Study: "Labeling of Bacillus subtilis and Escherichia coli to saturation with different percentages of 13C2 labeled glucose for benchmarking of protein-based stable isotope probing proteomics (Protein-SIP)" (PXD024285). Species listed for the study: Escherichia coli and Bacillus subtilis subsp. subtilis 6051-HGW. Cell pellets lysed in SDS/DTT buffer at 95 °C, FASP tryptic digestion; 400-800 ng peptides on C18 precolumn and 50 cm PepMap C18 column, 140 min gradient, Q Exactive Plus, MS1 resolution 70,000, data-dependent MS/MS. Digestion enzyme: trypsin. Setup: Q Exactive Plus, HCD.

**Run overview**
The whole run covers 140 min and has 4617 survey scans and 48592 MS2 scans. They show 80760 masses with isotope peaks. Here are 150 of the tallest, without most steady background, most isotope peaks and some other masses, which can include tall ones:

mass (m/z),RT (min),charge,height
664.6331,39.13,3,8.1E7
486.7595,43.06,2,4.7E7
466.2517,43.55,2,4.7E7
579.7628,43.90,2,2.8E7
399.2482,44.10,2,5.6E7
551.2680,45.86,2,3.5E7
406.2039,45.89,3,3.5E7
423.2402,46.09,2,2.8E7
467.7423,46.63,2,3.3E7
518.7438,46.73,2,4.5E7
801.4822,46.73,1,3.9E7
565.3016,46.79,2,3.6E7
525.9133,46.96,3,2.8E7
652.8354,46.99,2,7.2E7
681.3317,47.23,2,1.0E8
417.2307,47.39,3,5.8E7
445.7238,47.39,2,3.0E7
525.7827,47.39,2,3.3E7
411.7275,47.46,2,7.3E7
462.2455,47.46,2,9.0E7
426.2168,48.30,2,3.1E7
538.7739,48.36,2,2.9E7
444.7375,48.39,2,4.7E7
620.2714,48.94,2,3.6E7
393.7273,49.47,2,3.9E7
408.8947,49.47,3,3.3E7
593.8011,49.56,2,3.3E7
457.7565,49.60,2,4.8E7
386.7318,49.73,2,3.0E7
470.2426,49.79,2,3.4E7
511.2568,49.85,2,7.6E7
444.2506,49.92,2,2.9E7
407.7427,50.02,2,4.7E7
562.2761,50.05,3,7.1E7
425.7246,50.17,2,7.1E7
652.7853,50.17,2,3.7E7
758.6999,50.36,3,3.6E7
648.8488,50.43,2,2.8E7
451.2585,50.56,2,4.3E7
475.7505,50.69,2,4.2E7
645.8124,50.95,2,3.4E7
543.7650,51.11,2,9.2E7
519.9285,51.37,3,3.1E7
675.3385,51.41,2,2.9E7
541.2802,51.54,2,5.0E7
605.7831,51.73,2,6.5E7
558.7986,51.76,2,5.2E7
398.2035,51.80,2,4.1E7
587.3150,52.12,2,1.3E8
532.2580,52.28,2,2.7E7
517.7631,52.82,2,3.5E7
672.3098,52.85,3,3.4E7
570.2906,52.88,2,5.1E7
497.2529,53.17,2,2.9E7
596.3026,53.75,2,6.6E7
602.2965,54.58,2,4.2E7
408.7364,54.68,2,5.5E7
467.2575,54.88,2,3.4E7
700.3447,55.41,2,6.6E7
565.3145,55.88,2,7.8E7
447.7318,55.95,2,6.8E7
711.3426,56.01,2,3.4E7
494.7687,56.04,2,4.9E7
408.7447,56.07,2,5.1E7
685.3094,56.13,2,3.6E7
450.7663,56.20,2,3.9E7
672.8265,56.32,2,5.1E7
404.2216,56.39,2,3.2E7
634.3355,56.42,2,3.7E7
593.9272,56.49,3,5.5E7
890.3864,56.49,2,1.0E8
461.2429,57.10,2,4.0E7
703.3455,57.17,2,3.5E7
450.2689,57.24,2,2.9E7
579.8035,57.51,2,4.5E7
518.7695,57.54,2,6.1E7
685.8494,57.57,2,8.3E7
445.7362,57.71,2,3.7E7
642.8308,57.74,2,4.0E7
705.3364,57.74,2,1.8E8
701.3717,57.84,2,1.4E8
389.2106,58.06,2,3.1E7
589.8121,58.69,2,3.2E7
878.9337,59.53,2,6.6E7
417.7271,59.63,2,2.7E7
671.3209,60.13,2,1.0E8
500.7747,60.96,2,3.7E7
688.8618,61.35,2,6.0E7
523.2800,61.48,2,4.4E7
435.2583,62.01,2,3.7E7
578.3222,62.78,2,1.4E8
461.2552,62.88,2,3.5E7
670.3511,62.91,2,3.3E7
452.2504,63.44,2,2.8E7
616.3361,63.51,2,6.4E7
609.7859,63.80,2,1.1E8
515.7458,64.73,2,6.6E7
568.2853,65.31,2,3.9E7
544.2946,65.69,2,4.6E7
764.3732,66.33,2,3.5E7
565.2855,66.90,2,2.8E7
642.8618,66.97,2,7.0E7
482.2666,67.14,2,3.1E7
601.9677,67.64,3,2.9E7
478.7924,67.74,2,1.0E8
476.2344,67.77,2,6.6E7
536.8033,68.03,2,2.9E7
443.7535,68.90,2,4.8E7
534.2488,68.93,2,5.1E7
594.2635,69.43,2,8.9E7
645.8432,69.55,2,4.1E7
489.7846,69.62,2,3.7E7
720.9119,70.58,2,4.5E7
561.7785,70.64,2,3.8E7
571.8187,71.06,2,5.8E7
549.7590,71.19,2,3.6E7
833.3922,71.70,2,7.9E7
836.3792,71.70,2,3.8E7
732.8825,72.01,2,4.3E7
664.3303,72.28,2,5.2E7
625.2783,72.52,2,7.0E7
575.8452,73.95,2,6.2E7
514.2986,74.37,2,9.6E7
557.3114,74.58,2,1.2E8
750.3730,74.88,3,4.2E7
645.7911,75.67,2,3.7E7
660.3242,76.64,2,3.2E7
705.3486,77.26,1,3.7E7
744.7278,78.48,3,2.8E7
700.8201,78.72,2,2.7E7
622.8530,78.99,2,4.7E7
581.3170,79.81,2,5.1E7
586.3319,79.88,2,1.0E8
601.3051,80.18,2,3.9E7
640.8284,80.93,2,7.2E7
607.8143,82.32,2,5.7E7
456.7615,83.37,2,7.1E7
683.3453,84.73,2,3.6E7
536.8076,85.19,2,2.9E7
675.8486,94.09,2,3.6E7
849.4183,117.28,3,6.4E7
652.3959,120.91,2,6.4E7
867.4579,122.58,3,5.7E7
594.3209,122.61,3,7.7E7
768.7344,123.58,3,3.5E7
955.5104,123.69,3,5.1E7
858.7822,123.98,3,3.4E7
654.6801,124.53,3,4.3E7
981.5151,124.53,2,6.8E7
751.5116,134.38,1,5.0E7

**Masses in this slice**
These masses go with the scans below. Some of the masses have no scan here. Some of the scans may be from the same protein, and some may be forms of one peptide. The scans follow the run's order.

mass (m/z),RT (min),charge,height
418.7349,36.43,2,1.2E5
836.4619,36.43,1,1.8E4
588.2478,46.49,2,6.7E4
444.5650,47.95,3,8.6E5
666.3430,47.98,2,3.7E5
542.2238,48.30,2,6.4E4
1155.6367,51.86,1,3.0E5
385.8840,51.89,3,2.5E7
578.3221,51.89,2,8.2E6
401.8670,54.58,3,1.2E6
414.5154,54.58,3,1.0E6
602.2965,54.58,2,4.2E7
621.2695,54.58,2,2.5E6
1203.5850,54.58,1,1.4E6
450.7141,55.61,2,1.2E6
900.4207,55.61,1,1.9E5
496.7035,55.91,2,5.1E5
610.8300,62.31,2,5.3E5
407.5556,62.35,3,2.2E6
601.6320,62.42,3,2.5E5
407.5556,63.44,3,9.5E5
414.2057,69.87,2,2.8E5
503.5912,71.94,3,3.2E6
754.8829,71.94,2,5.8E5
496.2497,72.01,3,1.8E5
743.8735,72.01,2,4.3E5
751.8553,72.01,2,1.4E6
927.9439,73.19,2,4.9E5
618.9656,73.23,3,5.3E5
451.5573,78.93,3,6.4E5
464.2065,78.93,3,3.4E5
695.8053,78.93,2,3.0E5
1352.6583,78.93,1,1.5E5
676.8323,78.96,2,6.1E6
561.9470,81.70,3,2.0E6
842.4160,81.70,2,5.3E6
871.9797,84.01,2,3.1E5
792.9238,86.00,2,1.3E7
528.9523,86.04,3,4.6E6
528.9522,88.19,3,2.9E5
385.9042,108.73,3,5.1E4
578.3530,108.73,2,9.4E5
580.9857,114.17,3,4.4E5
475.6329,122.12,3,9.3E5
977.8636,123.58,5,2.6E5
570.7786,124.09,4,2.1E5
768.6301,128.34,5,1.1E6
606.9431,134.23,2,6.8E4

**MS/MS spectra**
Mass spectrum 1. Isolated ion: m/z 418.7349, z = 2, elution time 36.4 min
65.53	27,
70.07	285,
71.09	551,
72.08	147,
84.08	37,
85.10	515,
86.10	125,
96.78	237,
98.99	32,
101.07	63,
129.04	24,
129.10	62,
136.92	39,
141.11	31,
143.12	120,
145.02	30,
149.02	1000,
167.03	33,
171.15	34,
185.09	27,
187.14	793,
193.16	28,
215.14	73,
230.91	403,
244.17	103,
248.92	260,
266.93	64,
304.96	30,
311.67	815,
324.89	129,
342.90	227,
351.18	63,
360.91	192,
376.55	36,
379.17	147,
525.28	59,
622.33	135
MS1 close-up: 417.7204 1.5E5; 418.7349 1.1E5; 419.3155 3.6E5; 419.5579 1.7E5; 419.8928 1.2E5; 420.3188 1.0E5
Peak labels: 244.17 -> y2 +PK | 525.28 -> y5 +SGH | 622.33 -> y6 +P | 311.67 -> y6 2+ | 215.14 -> b2 +TL | 129.10 -> y1-H2O | 187.14 -> a2 | 379.17 -> int PSGH | 70.07 -> imm(P) | 84.08 -> imm(K-NH3) | 86.10 -> imm(L/I)
Potential peptides:
1. TLPSGHPK: probable, 90%

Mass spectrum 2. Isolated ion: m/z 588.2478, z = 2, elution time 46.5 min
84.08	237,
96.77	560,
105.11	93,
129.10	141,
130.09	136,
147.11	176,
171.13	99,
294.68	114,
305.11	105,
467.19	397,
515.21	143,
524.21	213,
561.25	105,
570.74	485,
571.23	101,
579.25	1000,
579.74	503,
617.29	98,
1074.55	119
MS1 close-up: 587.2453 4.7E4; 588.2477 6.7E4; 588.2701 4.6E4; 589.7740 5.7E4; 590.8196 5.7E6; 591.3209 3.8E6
Peak labels: -
Potential peptides: no confident match

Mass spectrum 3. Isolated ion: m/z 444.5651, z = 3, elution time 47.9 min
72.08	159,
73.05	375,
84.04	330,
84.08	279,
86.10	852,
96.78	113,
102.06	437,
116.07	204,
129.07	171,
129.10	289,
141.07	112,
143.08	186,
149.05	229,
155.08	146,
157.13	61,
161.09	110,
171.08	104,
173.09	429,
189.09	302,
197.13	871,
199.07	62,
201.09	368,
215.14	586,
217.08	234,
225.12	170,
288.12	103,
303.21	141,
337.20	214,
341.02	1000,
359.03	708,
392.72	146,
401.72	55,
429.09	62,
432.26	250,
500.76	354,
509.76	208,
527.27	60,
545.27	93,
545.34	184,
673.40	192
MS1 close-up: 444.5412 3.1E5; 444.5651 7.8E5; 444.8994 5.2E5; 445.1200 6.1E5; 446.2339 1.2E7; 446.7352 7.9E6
Peak labels: 303.21 -> y2 +RK | 432.26 -> y3 +E | 545.34 -> y4 +I | 673.40 -> y6 +GA | 337.20 -> y6 2+ | 401.72 -> y7 2+ +E | 509.76 -> y9 2+ +ES | 129.10 -> y1-H2O | 392.72 -> y7-H2O 2+ | 500.76 -> y9-H2O 2+ | 225.12 -> b2-H2O | 102.06 -> a1 | 215.14 -> a2 | 288.12 -> int AES | 84.04 -> imm(E-H2O) | 84.08 -> imm(K-NH3) | 86.10 -> imm(L/I)
Potential peptides:
1. ELAESEGAIERK: confident, 99%

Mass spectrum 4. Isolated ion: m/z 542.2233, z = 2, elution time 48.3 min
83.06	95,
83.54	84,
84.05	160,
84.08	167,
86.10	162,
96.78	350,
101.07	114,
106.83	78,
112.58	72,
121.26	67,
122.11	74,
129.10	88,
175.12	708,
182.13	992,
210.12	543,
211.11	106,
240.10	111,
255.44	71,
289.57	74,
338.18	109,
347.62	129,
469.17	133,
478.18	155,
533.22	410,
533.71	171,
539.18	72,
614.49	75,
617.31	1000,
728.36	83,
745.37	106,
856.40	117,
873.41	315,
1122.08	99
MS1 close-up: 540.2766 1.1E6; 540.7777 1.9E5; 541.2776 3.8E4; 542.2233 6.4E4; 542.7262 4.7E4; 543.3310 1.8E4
Peak labels: -
Potential peptides: not identified

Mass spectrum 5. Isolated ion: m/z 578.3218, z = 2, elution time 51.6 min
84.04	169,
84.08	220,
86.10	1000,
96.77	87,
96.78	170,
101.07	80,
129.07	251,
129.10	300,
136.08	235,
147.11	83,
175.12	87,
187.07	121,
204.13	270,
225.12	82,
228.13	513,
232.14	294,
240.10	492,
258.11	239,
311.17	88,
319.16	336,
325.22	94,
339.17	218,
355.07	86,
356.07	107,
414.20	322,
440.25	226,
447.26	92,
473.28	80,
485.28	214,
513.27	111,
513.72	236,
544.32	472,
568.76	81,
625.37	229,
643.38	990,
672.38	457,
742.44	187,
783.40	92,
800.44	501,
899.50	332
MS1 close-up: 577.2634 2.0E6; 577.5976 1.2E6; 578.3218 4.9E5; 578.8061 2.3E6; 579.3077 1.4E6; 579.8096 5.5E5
Peak labels: 147.11 -> y1 +K | 204.13 -> y2 +G | 319.16 -> y3 +D | 447.26 -> y4 +K | 643.38 -> y6 +PV | 742.44 -> y7 +V | 187.07 -> b2 +AD | 414.20 -> b4 +LN | 513.27 -> b5 +V | 129.10 -> y1-H2O | 625.37 -> y6-H2O | 311.17 -> int NVP | 325.22 -> int PVK | 440.25 -> int PVKD | 84.08 -> imm(K-NH3) | 86.10 -> imm(L/I)
Potential peptides:
1. ADLNVPVKDGK: confident, 99%
Likely interfering peptide: EQVQQALNAR, charge 2, m/z 578.81; its peaks: 175.12 -> y1 | 258.11 -> b2 | 473.28 -> y4 | 544.32 -> y5 | 672.38 -> y6 | 800.44 -> y7

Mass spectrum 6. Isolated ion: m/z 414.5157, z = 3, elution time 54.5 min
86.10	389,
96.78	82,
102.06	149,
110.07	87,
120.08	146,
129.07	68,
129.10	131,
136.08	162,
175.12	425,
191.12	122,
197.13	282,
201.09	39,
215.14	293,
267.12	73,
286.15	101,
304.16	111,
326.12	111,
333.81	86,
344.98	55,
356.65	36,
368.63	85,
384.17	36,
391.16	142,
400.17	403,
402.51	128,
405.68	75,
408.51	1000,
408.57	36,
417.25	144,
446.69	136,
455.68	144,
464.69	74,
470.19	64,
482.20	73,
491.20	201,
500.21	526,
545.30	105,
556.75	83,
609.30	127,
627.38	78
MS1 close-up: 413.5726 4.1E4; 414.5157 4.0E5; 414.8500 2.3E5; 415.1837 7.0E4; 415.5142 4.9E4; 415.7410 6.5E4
Peak labels: 175.12 -> y1 +R | 304.16 -> y2 +E | 417.25 -> y3 +I | 545.30 -> y5 +GA | 356.65 -> y6 2+ +E[Cation:Ca] | 400.17 -> y7 2+ +S | 464.69 -> y8 2+ +E | 500.21 -> y9 2+ +A | 333.81 -> y9 3+ | 556.75 -> y10 2+ +L | 286.15 -> y2-H2O | 391.16 -> y7-H2O 2+ | 455.68 -> y8-H2O 2+ | 491.20 -> y9-H2O 2+ | 102.06 -> a1 | 215.14 -> a2 | 408.51 -> prec-H2O 3+ | 129.07 -> int GA | 201.09 -> int AE | 86.10 -> imm(L/I)
Potential peptides:
1. ELAESEGAIER and a calcium ion in place of two protons (+37.947 Da), position not fixed by the fragments: probable, 90%

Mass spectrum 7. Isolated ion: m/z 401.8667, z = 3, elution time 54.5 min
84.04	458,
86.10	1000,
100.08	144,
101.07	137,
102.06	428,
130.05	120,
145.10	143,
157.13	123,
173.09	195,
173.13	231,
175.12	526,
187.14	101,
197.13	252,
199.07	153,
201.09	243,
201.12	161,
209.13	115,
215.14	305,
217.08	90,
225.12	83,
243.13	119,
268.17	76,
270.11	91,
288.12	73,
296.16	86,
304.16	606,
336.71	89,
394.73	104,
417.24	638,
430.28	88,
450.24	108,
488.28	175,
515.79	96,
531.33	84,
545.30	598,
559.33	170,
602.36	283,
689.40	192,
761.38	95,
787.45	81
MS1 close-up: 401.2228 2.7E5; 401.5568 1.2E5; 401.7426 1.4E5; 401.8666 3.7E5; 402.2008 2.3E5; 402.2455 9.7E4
Against scan 6, the neutral mass is about 37.95 Da lighter. Shared peaks include that scan's y1, y2, y3 and y5.
Peak labels: 175.12 -> y1 +R | 304.16 -> y2 +E | 417.24 -> y3 +I | 209.13 -> y3 2+ | 488.28 -> y4 +A | 545.30 -> y5 +G | 761.38 -> y7 +SE | 243.13 -> b2 +EL | 225.12 -> b2-H2O | 296.16 -> b3-H2O | 102.06 -> a1 | 215.14 -> a2 | 173.09 -> int AE-CO | 199.07 -> int ES-H2O | 201.09 -> int AE | 217.08 -> int ES | 270.11 -> int AES-H2O | 288.12 -> int AES | 84.04 -> imm(E-H2O) | 86.10 -> imm(L/I)
Potential peptides:
1. ELAESEGAIER: confident, 99%
Likely interfering peptide: LSATLAAR, charge 2, m/z 401.74; its peaks: 201.12 -> b2 | 430.28 -> y4 | 531.33 -> y5 | 602.36 -> y6 | 689.40 -> y7

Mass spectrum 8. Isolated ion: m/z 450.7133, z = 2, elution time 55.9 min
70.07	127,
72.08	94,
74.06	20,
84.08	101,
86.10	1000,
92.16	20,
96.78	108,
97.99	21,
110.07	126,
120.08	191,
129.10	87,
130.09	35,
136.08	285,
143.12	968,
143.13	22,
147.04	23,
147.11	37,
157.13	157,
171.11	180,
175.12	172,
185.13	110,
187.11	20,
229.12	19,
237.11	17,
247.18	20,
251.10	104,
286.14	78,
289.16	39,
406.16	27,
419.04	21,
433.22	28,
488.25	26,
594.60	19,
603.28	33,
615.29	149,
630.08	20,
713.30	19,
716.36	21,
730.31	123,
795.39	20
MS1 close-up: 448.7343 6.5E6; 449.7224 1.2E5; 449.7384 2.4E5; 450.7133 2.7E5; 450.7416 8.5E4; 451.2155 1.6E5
Peak labels: 175.12 -> y1 +R | 289.16 -> y2 +N | 615.29 -> y4 +YY | 730.31 -> y5 +D | 171.11 -> b2 +GL | 286.14 -> b3 +D | 713.30 -> y5-NH3 | 143.12 -> a2 | 229.12 -> int LD | 86.10 -> imm(L/I) | 136.08 -> imm(Y)
Potential peptides:
1. GLDYYNR: probable, 90%

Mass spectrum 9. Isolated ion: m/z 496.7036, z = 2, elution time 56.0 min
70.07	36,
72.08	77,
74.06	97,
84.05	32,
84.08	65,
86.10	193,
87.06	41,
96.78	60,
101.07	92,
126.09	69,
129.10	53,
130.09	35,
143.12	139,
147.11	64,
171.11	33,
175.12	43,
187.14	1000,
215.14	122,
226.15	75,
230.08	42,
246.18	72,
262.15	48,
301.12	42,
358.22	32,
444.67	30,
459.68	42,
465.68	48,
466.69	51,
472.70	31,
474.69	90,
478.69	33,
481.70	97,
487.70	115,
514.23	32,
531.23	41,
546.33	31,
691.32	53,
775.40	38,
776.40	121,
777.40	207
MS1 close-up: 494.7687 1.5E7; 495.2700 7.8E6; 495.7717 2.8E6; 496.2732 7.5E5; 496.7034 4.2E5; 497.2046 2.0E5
Peak labels: -
Potential peptides: no reliable match

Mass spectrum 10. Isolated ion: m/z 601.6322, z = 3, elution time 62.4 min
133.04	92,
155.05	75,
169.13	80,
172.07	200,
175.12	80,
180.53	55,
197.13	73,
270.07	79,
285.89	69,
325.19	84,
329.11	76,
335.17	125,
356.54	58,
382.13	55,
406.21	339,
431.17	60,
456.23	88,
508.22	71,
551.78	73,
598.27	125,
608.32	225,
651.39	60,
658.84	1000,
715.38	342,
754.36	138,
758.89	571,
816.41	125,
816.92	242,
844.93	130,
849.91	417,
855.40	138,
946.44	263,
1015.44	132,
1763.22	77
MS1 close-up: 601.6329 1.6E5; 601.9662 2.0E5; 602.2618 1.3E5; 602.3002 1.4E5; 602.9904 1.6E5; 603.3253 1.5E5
Peak labels: 175.12 -> y1 +R | 946.44 -> y9 | 551.78 -> y10 2+ +R | 608.32 -> y11 2+ +L | 658.84 -> y12 2+ +T | 715.38 -> y13 2+ +L | 758.89 -> y14 2+ +S | 816.41 -> y15 2+ +D | 844.93 -> y16 2+ +G | 172.07 -> b2 +NG | 155.05 -> b2-NH3 | 270.07 -> b3-NH3 | 133.04 -> imm(C(cam))
Potential peptides:
1. NGDSLTLRPEGTAGC[Carbamidomethyl]VR: confident, 99%

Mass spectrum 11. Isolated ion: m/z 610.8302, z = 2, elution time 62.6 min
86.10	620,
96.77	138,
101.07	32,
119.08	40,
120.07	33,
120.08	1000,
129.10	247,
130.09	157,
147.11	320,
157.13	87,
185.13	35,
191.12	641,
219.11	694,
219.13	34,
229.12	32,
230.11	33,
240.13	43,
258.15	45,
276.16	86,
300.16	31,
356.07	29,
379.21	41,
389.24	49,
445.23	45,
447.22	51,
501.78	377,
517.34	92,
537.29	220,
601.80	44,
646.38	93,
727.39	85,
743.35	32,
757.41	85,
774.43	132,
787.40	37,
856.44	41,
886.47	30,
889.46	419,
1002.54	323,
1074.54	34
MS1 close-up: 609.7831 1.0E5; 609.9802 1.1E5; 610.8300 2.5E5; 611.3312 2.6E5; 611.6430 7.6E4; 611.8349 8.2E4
Peak labels: 147.11 -> y1 +K | 276.16 -> y2 +E | 389.24 -> y3 +L | 517.34 -> y4 +K | 646.38 -> y5 +E | 774.43 -> y6 +Q | 889.46 -> y7 +D | 445.23 -> y7 2+ | 1002.54 -> y8 +I | 501.78 -> y8 2+ | 537.29 -> y9 2+ +A | 219.11 -> b2 +FA | 447.22 -> b4 +ID | 1074.54 -> b9 | 129.10 -> y1-H2O | 130.09 -> y1-NH3 | 258.15 -> y2-H2O | 757.41 -> y6-NH3 | 379.21 -> y6-NH3 2+ | 191.12 -> a2 | 157.13 -> int AI-CO | 185.13 -> int AI | 229.12 -> int ID | 300.16 -> int AID | 86.10 -> imm(L/I) | 101.07 -> imm(Q) | 120.08 -> imm(F)
Potential peptides:
1. FAIDQEKLEK: confident, 99%

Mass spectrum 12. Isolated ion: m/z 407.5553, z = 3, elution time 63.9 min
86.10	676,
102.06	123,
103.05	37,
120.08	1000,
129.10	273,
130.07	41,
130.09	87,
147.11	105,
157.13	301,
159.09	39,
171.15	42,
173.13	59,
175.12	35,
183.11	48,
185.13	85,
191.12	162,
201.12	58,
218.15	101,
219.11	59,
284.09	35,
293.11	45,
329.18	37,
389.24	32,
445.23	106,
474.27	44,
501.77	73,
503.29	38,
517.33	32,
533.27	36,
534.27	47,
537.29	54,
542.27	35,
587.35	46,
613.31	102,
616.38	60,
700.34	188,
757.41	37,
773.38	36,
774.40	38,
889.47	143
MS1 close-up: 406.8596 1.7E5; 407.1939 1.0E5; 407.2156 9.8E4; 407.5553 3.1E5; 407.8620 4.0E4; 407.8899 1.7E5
The same neutral mass as scan 11, at another charge. Recurring here: scan 11's b2, y1, y3, y4, y7, y7 2+, y8 2+ and y9 2+.
Peak labels: 147.11 -> y1 +K | 389.24 -> y3 +LE | 517.33 -> y4 +K | 889.47 -> y7 +DQE | 445.23 -> y7 2+ | 501.77 -> y8 2+ +I | 537.29 -> y9 2+ +A | 219.11 -> b2 +FA | 129.10 -> y1-H2O | 130.09 -> y1-NH3 | 757.41 -> y6-NH3 | 191.12 -> a2 | 157.13 -> int AI-CO | 185.13 -> int AI | 86.10 -> imm(L/I) | 102.06 -> imm(E) | 120.08 -> imm(F)
Potential peptides:
1. FAIDQEKLEK: confident, 99%

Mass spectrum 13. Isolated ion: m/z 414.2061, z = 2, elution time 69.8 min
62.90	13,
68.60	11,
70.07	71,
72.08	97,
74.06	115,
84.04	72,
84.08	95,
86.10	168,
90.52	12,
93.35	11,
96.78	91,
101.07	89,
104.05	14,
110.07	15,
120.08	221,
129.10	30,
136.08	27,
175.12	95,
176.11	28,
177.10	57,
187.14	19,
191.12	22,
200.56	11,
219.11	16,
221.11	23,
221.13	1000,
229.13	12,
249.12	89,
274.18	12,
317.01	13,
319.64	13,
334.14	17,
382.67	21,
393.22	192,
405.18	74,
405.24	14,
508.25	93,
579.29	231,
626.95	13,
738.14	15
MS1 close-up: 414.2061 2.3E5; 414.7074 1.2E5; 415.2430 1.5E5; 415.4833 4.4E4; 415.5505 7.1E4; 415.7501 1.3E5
Peak labels: 175.12 -> y1 +R | 393.22 -> y3 +FA | 508.25 -> y4 +D | 579.29 -> y5 +A | 249.12 -> b2 +TF | 229.13 -> y2-NH3 | 74.06 -> a1 | 221.13 -> a2 | 191.12 -> int FA-CO | 219.11 -> int FA | 334.14 -> int FAD | 120.08 -> imm(F)
Potential peptides:
1. TFADFAR: probable, 95%

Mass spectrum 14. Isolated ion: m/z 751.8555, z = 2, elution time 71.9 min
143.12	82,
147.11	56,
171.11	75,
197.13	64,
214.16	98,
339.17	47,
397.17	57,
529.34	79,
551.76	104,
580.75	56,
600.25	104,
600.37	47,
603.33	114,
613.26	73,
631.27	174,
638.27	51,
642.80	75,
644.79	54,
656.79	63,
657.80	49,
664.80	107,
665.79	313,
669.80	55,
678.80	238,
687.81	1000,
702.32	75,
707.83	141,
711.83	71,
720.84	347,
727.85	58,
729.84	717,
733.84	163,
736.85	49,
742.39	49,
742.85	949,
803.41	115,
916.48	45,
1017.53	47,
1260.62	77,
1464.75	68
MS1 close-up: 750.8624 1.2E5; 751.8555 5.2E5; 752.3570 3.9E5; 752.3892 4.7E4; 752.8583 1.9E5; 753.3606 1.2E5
Peak labels: 147.11 -> y1 +K | 529.34 -> y5 | 600.37 -> y6 +A | 551.76 -> y10 2+ | 702.32 -> y13 2+ +ATE | 171.11 -> b2 +VA | 657.80 -> y12-H2O 2+ | 143.12 -> a2 | 742.85 -> prec-H2O 2+
Potential peptides:
1. VATEFSETAPATLK + a calcium ion in place of two protons (+37.947 Da) (site open): possible, 40%

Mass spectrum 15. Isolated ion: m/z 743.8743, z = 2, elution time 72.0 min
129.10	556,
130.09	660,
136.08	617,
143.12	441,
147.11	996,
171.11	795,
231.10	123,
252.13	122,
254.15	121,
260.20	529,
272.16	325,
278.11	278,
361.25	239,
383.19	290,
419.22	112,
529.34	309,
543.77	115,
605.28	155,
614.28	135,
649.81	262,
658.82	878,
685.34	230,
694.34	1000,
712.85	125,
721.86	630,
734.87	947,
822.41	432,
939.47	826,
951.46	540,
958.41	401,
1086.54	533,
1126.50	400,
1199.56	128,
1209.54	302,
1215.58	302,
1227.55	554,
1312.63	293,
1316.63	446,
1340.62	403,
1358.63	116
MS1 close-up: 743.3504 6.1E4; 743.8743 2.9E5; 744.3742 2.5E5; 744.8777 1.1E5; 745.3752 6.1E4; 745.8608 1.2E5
Peak labels: 147.11 -> y1 +K | 260.20 -> y2 +L | 361.25 -> y3 +T | 529.34 -> y5 +PA | 939.47 -> y9 | 1086.54 -> y10 +F | 543.77 -> y10 2+ | 1215.58 -> y11 +E | 1316.63 -> y12 +T | 658.82 -> y12 2+ | 694.34 -> y13 2+ +A | 171.11 -> b2 +VA | 272.16 -> b3 +T | 958.41 -> b9 | 1126.50 -> b11 +PA | 1227.55 -> b12 +T | 1340.62 -> b13 +L | 129.10 -> y1-H2O | 130.09 -> y1-NH3 | 649.81 -> y12-H2O 2+ | 685.34 -> y13-H2O 2+ | 254.15 -> b3-H2O | 383.19 -> b4-H2O | 1209.54 -> b12-H2O | 143.12 -> a2 | 734.87 -> prec-H2O 2+ | 231.10 -> int TE
Potential peptides:
1. VATEFSETAPATLK with a sodium ion in place of a proton (+21.982 Da) (unlocalised): probable, 90%

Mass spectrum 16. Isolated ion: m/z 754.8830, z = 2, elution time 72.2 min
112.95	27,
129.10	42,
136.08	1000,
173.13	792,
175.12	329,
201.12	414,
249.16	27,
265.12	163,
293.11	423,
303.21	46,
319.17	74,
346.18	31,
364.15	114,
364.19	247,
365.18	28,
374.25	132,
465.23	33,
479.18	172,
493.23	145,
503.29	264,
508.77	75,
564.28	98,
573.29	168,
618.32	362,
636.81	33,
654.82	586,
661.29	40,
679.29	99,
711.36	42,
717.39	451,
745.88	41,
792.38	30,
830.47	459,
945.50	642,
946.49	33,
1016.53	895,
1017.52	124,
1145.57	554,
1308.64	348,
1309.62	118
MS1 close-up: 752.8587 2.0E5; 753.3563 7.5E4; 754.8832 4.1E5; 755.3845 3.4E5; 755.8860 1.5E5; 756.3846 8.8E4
Peak labels: 175.12 -> y1 +R | 303.21 -> y2 +K | 374.25 -> y3 +A | 503.29 -> y4 +E | 618.32 -> y5 +D | 717.39 -> y6 +V | 830.47 -> y7 +L | 945.50 -> y8 +D | 1016.53 -> y9 +A | 508.77 -> y9 2+ | 1145.57 -> y10 +E | 573.29 -> y10 2+ | 1308.64 -> y11 +Y | 654.82 -> y11 2+ | 711.36 -> y12 2+ +L | 201.12 -> b2 +SL | 364.19 -> b3 +Y | 493.23 -> b4 +E | 679.29 -> b6 +AD | 792.38 -> b7 +L | 346.18 -> b3-H2O | 661.29 -> b6-H2O | 173.13 -> a2 | 465.23 -> a4 | 745.88 -> prec-H2O 2+ | 265.12 -> int YE-CO | 293.11 -> int YE | 364.15 -> int YEA | 479.18 -> int YEAD | 136.08 -> imm(Y)
Potential peptides:
1. SLYEADLVDEAKR: confident, 99%

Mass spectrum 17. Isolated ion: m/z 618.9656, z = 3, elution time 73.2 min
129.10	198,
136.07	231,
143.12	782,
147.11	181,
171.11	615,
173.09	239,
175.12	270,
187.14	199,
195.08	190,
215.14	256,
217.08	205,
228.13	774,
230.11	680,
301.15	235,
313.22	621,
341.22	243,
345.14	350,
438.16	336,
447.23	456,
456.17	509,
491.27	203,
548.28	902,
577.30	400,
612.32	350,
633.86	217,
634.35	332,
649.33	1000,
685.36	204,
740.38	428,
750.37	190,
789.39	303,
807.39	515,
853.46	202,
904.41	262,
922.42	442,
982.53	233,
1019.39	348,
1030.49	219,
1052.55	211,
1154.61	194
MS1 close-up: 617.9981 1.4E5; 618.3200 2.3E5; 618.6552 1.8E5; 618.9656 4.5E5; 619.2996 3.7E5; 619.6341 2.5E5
Peak labels: 175.12 -> y1 +R | 447.23 -> y4 +NTG | 548.28 -> y5 +T | 649.33 -> y6 +T | 750.37 -> y7 +T | 807.39 -> y8 +G | 922.42 -> y9 +D | 171.11 -> b2 +VA | 228.13 -> b3 +G | 341.22 -> b4 +I | 685.36 -> b7 +TQD | 789.39 -> y8-H2O | 904.41 -> y9-H2O | 1030.49 -> b10-H2O | 143.12 -> a2 | 313.22 -> a4 | 187.14 -> int IT-CO | 215.14 -> int IT | 217.08 -> int TD | 230.11 -> int TQ | 345.14 -> int TQD
Potential peptides:
1. VAGITQDFTDGTTTNTGR: confident, 99%

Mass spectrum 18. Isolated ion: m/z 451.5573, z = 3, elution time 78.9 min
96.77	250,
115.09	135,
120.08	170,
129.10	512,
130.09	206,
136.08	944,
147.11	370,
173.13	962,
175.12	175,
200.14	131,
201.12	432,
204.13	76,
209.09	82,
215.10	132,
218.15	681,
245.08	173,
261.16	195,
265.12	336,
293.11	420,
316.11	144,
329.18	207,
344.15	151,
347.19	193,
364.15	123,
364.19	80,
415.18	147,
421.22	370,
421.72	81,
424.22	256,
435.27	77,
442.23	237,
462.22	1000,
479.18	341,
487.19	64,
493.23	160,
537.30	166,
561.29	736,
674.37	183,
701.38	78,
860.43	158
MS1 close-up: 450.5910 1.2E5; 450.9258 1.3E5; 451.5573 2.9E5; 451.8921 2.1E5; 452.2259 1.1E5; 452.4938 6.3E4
Compared with scan 16, this peptide measures about 156.10 Da lighter. Recurring here: scan 16's b2, b3 and b4. Shifted by that mass: that scan's y2 to 147.11 (y1 here), y3 to 218.15 (y2 here), y4 to 347.19 (y3 here), y5 to 462.22 (y4 here), y6 to 561.29 (y5 here).
Peak labels: 147.11 -> y1 +K | 218.15 -> y2 +A | 347.19 -> y3 +E | 462.22 -> y4 +D | 561.29 -> y5 +V | 674.37 -> y6 +L | 860.43 -> y8 +AD | 201.12 -> b2 +SL | 364.19 -> b3 +Y | 493.23 -> b4 +E | 129.10 -> y1-H2O | 130.09 -> y1-NH3 | 200.14 -> y2-H2O | 329.18 -> y3-H2O | 421.72 -> y8-H2O 2+ | 173.13 -> a2 | 215.10 -> int VD | 245.08 -> int DE | 265.12 -> int YE-CO | 293.11 -> int YE | 316.11 -> int EAD | 344.15 -> int VDE | 364.15 -> int YEA | 479.18 -> int YEAD | 136.08 -> imm(Y)
Potential peptides:
1. SLYEADLVDEAK: confident, 99%

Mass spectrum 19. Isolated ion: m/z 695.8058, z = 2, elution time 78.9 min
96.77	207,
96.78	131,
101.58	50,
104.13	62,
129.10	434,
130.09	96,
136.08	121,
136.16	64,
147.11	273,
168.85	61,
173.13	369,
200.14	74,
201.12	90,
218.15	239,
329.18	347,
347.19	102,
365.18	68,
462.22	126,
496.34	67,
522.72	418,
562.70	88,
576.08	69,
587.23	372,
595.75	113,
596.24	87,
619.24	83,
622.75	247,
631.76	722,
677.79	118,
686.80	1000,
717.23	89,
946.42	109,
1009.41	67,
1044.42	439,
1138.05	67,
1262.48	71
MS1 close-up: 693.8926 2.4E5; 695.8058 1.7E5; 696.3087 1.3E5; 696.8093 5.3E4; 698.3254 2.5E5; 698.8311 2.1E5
Relative to scan 18, this peptide measures about 37.95 Da heavier. Recurring here: that scan's b2, y1, y2, y3 and y4.
Peak labels: 147.11 -> y1 +K | 218.15 -> y2 +A | 347.19 -> y3 +E | 462.22 -> y4 +D | 595.75 -> y10 2+ | 201.12 -> b2 +SL | 717.23 -> b6 | 1044.42 -> b9 +LVD | 129.10 -> y1-H2O | 130.09 -> y1-NH3 | 200.14 -> y2-H2O | 329.18 -> y3-H2O | 1009.41 -> y9-H2O | 587.23 -> y10-NH3 2+ | 173.13 -> a2 | 686.80 -> prec-H2O 2+ | 136.08 -> imm(Y)
Potential peptides:
1. SLYEADLVDEAK with a calcium ion in place of two protons (+37.947 Da); the site is not settled: probable, 90%

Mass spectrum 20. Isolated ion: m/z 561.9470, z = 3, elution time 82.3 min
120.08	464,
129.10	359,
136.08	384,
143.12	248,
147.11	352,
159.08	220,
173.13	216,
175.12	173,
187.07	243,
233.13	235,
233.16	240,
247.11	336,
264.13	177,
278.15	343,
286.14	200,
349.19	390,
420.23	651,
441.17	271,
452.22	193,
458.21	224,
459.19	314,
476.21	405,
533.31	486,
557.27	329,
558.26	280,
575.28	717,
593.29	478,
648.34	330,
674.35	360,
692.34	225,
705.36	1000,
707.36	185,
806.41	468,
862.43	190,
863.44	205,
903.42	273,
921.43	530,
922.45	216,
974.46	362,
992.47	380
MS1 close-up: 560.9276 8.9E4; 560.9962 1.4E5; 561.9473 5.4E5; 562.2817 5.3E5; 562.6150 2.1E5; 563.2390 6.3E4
Peak labels: 147.11 -> y1 +K | 278.15 -> y2 +M | 349.19 -> y3 +A | 420.23 -> y4 +A | 533.31 -> y5 +I | 648.34 -> y6 +D | 705.36 -> y7 +G | 806.41 -> y8 +T | 921.43 -> y9 +D | 992.47 -> y10 +A | 593.29 -> b5 | 129.10 -> y1-H2O | 903.42 -> y9-H2O | 452.22 -> y9-H2O 2+ | 974.46 -> y10-H2O | 476.21 -> b4-H2O | 575.28 -> b5-H2O | 674.35 -> b6-H2O | 264.13 -> a2 | 159.08 -> int TG | 187.07 -> int AD | 286.14 -> int VAD | 136.08 -> imm(Y)
Potential peptides:
1. QYTTVVADTGDIAAMK: confident, 99%

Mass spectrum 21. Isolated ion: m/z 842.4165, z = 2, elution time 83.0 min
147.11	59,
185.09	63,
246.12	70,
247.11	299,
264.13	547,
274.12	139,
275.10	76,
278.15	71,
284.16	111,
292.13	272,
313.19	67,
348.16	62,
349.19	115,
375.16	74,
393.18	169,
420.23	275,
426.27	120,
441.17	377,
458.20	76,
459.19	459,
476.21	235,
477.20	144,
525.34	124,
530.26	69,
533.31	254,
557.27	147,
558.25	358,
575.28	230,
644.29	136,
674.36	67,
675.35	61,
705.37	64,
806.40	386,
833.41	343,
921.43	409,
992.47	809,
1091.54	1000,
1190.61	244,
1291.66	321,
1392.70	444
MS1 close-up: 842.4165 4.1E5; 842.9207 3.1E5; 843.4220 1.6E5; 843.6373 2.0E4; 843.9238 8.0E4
Same neutral mass as scan 20, at another charge. Shared peaks include that scan's y2, y3, y4, y5, y7, y8, y9 and y10.
Peak labels: 147.11 -> y1 +K | 278.15 -> y2 +M | 349.19 -> y3 +A | 420.23 -> y4 +A | 533.31 -> y5 +I | 705.37 -> y7 +GD | 806.40 -> y8 +T | 921.43 -> y9 +D | 992.47 -> y10 +A | 1091.54 -> y11 +V | 1190.61 -> y12 +V | 1291.66 -> y13 +T | 1392.70 -> y14 +T | 292.13 -> b2 +QY | 393.18 -> b3 +T | 274.12 -> b2-H2O | 275.10 -> b2-NH3 | 375.16 -> b3-H2O | 476.21 -> b4-H2O | 477.20 -> b4-NH3 | 575.28 -> b5-H2O | 674.36 -> b6-H2O | 264.13 -> a2 | 833.41 -> prec-H2O 2+
Potential peptides:
1. QYTTVVADTGDIAAMK: confident, 99%

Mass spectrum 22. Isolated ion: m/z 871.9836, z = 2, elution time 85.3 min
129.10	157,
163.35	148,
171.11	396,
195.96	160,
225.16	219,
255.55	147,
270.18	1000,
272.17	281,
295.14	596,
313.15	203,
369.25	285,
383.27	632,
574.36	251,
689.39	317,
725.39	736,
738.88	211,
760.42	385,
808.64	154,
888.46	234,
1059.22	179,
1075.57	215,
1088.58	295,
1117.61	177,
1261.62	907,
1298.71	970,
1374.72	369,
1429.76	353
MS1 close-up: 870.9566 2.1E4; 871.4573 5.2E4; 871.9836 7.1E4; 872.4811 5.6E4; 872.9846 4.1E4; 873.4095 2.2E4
Peak labels: 574.36 -> y6 | 689.39 -> y7 +N[Deamidated] | 760.42 -> y8 +A | 1075.57 -> y11 +SEV | 1261.62 -> y13 +GE | 1374.72 -> y14 +L | 171.11 -> b2 +VA | 270.18 -> b3 +V | 369.25 -> b4 +V | 129.10 -> y1-H2O | 383.27 -> int AVVL
Potential peptides:
1. VAVVLGESEVAN[Deamidated]GTAVVK: probable, 90%

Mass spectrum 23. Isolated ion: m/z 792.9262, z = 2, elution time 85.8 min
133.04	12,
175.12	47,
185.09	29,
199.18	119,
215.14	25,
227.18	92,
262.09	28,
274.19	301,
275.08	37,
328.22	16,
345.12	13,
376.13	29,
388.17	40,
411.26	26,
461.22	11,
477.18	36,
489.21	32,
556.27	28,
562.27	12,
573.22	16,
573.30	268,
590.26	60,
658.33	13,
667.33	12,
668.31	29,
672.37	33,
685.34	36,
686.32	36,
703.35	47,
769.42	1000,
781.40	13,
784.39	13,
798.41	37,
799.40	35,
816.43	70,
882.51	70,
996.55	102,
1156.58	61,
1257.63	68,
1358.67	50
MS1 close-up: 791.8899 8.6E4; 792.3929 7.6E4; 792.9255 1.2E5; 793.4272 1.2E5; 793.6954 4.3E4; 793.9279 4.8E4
Peak labels: 175.12 -> y1 +R | 274.19 -> y2 +V | 573.30 -> y5 +PSD | 672.37 -> y6 +V | 769.42 -> y7 +P | 882.51 -> y8 +I | 996.55 -> y9 +N | 1156.58 -> y10 +C[Carbamidomethyl] | 1257.63 -> y11 +T | 1358.67 -> y12 +T | 227.18 -> b2 +LL | 328.22 -> b3 +T | 703.35 -> b6 +TC[Carbamidomethyl]N | 816.43 -> b7 +I | 556.27 -> y5-NH3 | 411.26 -> b4-H2O | 685.34 -> b6-H2O | 686.32 -> b6-NH3 | 798.41 -> b7-H2O | 799.40 -> b7-NH3 | 199.18 -> a2 | 185.09 -> int PS | 215.14 -> int LT | 262.09 -> int TC[Carbamidomethyl] | 275.08 -> int C[Carbamidomethyl]N | 376.13 -> int TC[Carbamidomethyl]N | 388.17 -> int C[Carbamidomethyl]NI | 477.18 -> int TTC[Carbamidomethyl]N | 489.21 -> int TC[Carbamidomethyl]NI | 133.04 -> imm(C(cam))
Potential peptides:
1. LLTTC[Carbamidomethyl]NIPVPSDVR: confident, 99%

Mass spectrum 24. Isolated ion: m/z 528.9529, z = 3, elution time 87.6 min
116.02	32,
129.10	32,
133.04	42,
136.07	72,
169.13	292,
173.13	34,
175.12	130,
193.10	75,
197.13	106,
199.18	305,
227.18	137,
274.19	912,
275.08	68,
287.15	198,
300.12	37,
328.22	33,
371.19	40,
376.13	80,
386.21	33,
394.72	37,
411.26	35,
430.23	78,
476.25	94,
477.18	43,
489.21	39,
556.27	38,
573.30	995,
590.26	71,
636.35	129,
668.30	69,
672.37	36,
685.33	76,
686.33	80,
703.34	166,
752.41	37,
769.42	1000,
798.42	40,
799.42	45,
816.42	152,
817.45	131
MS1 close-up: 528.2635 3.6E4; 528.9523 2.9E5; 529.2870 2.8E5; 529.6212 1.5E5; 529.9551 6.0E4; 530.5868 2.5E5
The same neutral mass as scan 23, in a different charge state, but 2 min later. The peaks in common include scan 23's b3, b6, b7, y1, y2, y5, y6 and y7.
Peak labels: 175.12 -> y1 +R | 274.19 -> y2 +V | 476.25 -> y4 +SD | 573.30 -> y5 +P | 287.15 -> y5 2+ | 672.37 -> y6 +V | 769.42 -> y7 +P | 227.18 -> b2 +LL | 328.22 -> b3 +T | 703.34 -> b6 +TC[Carbamidomethyl]N | 816.42 -> b7 +I | 556.27 -> y5-NH3 | 411.26 -> b4-H2O | 685.33 -> b6-H2O | 798.42 -> b7-H2O | 199.18 -> a2 | 169.13 -> int PV-CO | 197.13 -> int PV | 275.08 -> int C[Carbamidomethyl]N | 300.12 -> int PSD | 376.13 -> int TC[Carbamidomethyl]N | 477.18 -> int TTC[Carbamidomethyl]N | 489.21 -> int TC[Carbamidomethyl]NI | 133.04 -> imm(C(cam))
Potential peptides:
1. LLTTC[Carbamidomethyl]NIPVPSDVR: confident, 99%

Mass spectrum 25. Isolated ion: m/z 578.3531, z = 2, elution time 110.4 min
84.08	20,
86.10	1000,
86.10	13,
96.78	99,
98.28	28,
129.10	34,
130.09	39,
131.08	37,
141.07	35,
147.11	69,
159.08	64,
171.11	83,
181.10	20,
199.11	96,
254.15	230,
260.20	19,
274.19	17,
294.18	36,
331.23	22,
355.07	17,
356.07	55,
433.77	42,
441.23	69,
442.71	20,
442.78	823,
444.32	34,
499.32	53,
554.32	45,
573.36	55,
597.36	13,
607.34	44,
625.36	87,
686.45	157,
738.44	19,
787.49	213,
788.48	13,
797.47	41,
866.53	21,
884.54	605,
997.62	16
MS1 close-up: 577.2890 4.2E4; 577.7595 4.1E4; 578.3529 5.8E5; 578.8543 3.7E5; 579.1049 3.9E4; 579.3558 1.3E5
Peak labels: 147.11 -> y1 +K | 260.20 -> y2 +L | 331.23 -> y3 +A | 444.32 -> y4 +L | 573.36 -> y5 +E | 686.45 -> y6 +I | 787.49 -> y7 +T | 884.54 -> y8 +P | 442.78 -> y8 2+ | 997.62 -> y9 +L | 499.32 -> y9 2+ | 159.08 -> b2 +AS | 129.10 -> y1-H2O | 130.09 -> y1-NH3 | 866.53 -> y8-H2O | 433.77 -> y8-H2O 2+ | 141.07 -> b2-H2O | 254.15 -> b3-H2O | 131.08 -> a2 | 171.11 -> int PT-CO | 181.10 -> int PT-H2O | 199.11 -> int PT | 441.23 -> int PTIE | 554.32 -> int PTIEL | 625.36 -> int PTIELA | 84.08 -> imm(K-NH3) | 86.10 -> imm(L/I)
Potential peptides:
1. ASLPTIELALK: confident, 99%

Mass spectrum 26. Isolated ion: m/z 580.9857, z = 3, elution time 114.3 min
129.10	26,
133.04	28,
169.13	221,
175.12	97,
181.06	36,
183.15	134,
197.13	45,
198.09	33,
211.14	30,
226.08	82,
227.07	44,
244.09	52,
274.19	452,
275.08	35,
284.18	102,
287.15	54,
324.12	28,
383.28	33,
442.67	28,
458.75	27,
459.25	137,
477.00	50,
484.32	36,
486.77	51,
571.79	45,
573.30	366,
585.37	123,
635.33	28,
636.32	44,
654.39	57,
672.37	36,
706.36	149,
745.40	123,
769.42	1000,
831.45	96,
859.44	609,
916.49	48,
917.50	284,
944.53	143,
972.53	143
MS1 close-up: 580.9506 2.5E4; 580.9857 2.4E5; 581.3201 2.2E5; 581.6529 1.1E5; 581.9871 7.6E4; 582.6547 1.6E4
Against scan 23, this peptide measures about 156.10 Da heavier. Recurring here: scan 23's y1, y2, y5, y6 and y7. Shifted by that mass: that scan's b2 to 383.28 (b3 here), b3 to 484.32 (b4 here), b6 to 859.44 (b7 here), b7 to 972.53 (b8 here).
Peak labels: 175.12 -> y1 +R | 274.19 -> y2 +V | 573.30 -> y5 +PSD | 287.15 -> y5 2+ | 672.37 -> y6 +V | 769.42 -> y7 +P | 383.28 -> b3 +RLL | 484.32 -> b4 +T | 585.37 -> b5 +T | 745.40 -> b6 +C[Carbamidomethyl] | 859.44 -> b7 +N | 972.53 -> b8 +I | 486.77 -> b8 2+ | 284.18 -> b5-H2O 2+ | 831.45 -> a7 | 944.53 -> a8 | 169.13 -> int PV-CO | 183.15 -> int IP-CO | 197.13 -> int PV | 211.14 -> int IP | 275.08 -> int C[Carbamidomethyl]N | 133.04 -> imm(C(cam))
Potential peptides:
1. RLLTTC[Carbamidomethyl]NIPVPSDVR: confident, 99%

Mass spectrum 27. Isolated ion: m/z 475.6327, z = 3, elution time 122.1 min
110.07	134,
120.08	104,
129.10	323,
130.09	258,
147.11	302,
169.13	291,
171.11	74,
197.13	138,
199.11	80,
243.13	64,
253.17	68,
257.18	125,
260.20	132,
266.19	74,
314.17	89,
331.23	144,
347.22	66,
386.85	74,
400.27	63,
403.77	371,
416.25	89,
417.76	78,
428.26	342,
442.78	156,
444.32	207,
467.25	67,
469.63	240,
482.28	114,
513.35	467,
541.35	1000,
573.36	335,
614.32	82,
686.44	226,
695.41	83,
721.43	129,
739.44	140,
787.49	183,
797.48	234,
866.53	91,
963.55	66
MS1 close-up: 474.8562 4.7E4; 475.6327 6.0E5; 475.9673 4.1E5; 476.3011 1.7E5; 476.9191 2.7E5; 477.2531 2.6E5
Against scan 25, this peptide measures about 269.18 Da heavier. The peaks in common include scan 25's y1, y2, y3, y4, y5, y6, y7 and y8 2+. Shifted by that mass: that scan's b2 to 428.26 (b4 here).
Peak labels: 147.11 -> y1 +K | 260.20 -> y2 +L | 331.23 -> y3 +A | 444.32 -> y4 +L | 573.36 -> y5 +E | 686.44 -> y6 +I | 787.49 -> y7 +T | 442.78 -> y8 2+ +P | 428.26 -> b4 | 541.35 -> b5 +L | 739.44 -> b7 +PT | 129.10 -> y1-H2O | 130.09 -> y1-NH3 | 866.53 -> y8-H2O | 253.17 -> b2-NH3 | 721.43 -> b7-H2O | 417.76 -> b8-H2O 2+ | 482.28 -> b9-H2O 2+ | 400.27 -> a4 | 513.35 -> a5 | 469.63 -> prec-H2O 3+ | 171.11 -> int PT-CO | 199.11 -> int PT | 243.13 -> int IE | 314.17 -> int ELA
Potential peptides:
1. IRASLPTIELALK: confident, 99%

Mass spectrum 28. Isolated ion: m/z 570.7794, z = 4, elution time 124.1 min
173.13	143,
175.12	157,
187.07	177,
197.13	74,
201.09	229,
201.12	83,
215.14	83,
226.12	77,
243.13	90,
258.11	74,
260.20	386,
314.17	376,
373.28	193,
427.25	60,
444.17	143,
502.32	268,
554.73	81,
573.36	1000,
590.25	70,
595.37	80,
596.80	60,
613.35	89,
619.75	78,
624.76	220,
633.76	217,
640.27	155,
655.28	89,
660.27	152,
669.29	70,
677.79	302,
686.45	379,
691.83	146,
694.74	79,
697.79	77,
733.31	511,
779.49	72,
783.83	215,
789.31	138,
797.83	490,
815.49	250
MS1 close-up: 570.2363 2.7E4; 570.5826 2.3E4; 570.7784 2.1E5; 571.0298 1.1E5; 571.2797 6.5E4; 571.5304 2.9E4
Peak labels: 260.20 -> y2 +LK | 373.28 -> y3 +I | 502.32 -> y4 +E | 573.36 -> y5 +A | 686.45 -> y6 +L | 815.49 -> y7 +E | 691.83 -> y13 2+ | 187.07 -> b2 +AD | 444.17 -> b4 +EQ | 314.17 -> int ELA | 427.25 -> int LAEI
Potential peptides:
1. ADEQILDIGDASAQELAEILK + a calcium ion in place of two protons (+37.947 Da) (site open): possible, 40%

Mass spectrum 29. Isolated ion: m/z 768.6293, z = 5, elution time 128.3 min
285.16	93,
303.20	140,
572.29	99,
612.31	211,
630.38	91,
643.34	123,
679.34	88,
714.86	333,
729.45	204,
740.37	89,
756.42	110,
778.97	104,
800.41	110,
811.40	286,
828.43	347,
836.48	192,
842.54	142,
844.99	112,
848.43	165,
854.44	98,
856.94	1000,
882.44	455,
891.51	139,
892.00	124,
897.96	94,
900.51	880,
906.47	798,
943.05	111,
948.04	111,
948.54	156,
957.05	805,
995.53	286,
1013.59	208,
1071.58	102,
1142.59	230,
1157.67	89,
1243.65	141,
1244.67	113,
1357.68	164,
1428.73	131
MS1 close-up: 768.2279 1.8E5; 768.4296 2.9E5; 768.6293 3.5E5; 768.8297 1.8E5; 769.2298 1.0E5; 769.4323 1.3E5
Peak labels: 303.20 -> y3 +VGK | 612.31 -> y6 +GHD | 740.37 -> y7 +Q | 811.40 -> y8 +A | 882.44 -> y9 +A | 995.53 -> y10 +I | 1142.59 -> y11 +F | 1243.65 -> y12 +T | 1357.68 -> y13 +N | 1428.73 -> y14 +A | 714.86 -> y14 2+ | 828.43 -> y17 2+ +GGI | 856.94 -> y18 2+ +G | 906.47 -> y19 2+ +V | 630.38 -> b6 | 729.45 -> b7 +V | 842.54 -> b8 +L | 1157.67 -> b11 +DSL | 778.97 -> b15 2+ | 836.48 -> b16 2+ +D | 900.51 -> b17 2+ +Q | 957.05 -> b18 2+ +L | 1013.59 -> b19 2+ +I | 848.43 -> y18-NH3 2+ | 897.96 -> y19-NH3 2+ | 891.51 -> b17-H2O 2+ | 892.00 -> b17-NH3 2+ | 948.04 -> b18-H2O 2+ | 948.54 -> b18-NH3 2+ | 285.16 -> int GGGI
Potential peptides:
1. VSTKLTVLDSLSKIADQLIVGGGIANTFIAAQGHDVGK selected as M+2: confident, 99%

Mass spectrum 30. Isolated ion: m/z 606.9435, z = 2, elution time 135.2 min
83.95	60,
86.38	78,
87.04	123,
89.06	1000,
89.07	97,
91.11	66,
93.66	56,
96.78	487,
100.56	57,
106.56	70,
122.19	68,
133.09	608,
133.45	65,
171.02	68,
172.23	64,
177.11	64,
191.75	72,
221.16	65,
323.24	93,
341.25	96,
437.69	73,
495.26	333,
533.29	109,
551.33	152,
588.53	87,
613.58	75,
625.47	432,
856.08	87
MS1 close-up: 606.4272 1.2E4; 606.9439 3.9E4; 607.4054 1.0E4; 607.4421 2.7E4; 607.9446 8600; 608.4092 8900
Peak labels: -
Potential peptides: not identified

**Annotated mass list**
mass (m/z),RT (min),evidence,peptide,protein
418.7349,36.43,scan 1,TLPSGHPK,crl
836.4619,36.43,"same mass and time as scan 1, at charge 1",TLPSGHPK,crl
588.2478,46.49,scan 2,not assigned,-
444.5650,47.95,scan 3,ELAESEGAIERK,talB
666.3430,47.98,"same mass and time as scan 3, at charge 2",ELAESEGAIERK,talB
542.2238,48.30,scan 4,not assigned,-
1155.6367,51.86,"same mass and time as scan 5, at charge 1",ADLNVPVKDGK,pgk
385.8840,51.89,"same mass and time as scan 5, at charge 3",ADLNVPVKDGK,pgk
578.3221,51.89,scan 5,ADLNVPVKDGK,pgk
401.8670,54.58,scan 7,ELAESEGAIER,talB
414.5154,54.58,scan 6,ELAESEGAIER with a calcium ion in place of two protons (+37.947 Da); the site is not settled,talB
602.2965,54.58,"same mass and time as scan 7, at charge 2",ELAESEGAIER,talB
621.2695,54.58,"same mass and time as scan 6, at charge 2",ELAESEGAIER with a calcium ion in place of two protons (+37.947 Da); the site is not settled,talB
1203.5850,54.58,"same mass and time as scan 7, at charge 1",ELAESEGAIER,talB
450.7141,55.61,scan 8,GLDYYNR,hisS
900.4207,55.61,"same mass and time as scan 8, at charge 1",GLDYYNR,hisS
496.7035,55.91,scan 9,not assigned,-
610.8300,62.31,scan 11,FAIDQEKLEK,talB
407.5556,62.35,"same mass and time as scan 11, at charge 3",FAIDQEKLEK,talB
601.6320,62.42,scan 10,NGDSLTLRPEGTAGC[Carbamidomethyl]VR,hisS
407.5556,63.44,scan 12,FAIDQEKLEK,talB
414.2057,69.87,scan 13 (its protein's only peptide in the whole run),TFADFAR,nfo (rests on one peptide)
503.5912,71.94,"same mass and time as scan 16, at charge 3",SLYEADLVDEAKR,pgk
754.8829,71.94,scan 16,SLYEADLVDEAKR,pgk
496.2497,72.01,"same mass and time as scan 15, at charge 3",VATEFSETAPATLK + a sodium ion in place of a proton (+21.982 Da) (site open),pgk
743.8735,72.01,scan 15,"VATEFSETAPATLK, carrying a sodium ion in place of a proton (+21.982 Da) at an undetermined site",pgk
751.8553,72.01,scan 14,VATEFSETAPATLK + a calcium ion in place of two protons (+37.947 Da) (site open) (only a guess),"pgk, if the peptide is right"
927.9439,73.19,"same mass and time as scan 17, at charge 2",VAGITQDFTDGTTTNTGR,flgE
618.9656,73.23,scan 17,VAGITQDFTDGTTTNTGR,flgE
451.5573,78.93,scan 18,SLYEADLVDEAK,pgk
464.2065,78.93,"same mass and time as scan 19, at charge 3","SLYEADLVDEAK plus a calcium ion in place of two protons (+37.947 Da), site not determined",pgk
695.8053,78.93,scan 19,SLYEADLVDEAK with a calcium ion in place of two protons (+37.947 Da); the site is not settled,pgk
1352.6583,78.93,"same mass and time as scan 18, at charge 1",SLYEADLVDEAK,pgk
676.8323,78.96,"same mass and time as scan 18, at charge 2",SLYEADLVDEAK,pgk
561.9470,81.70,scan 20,QYTTVVADTGDIAAMK,talB
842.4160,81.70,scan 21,QYTTVVADTGDIAAMK,talB
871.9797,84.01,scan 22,VAVVLGESEVAN[Deamidated]GTAVVK,hisS
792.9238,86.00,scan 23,LLTTC[Carbamidomethyl]NIPVPSDVR,pgk
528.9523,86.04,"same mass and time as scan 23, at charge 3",LLTTC[Carbamidomethyl]NIPVPSDVR,pgk
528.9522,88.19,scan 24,LLTTC[Carbamidomethyl]NIPVPSDVR,pgk
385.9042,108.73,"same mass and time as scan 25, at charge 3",ASLPTIELALK,pgk
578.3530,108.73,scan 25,ASLPTIELALK,pgk
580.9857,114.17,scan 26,RLLTTC[Carbamidomethyl]NIPVPSDVR,pgk
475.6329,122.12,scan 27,IRASLPTIELALK,pgk
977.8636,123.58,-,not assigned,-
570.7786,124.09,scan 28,ADEQILDIGDASAQELAEILK with a calcium ion in place of two protons (+37.947 Da) (unlocalised) (only a guess),"pgk, if the peptide is right"
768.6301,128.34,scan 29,VSTKLTVLDSLSKIADQLIVGGGIANTFIAAQGHDVGK selected as M+2,pgk
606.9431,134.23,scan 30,not assigned,-

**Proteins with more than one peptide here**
- Scans 3, 6, 7, 11, 12, 20 and 21: 4 peptides of Transaldolase B (talB, P0A871). These scans cover residues 10-25, 251-262 and 302-311 of its 317 residues.
- Scans 5, 15, 16, 18, 19, 23, 24, 25, 26, 27 and 29: 9 peptides of Phosphoglycerate kinase (pgk, Q8XD03). These scans cover residues 20-30, 37-49 and 194-272 of its 387 residues. Scans 14 and 28 may belong here too.
- Scans 8, 10 and 22: 3 peptides of Histidine--tRNA ligase (hisS, P60908). These scans cover residues 74-90, 260-266 and 383-400 of its 424 residues.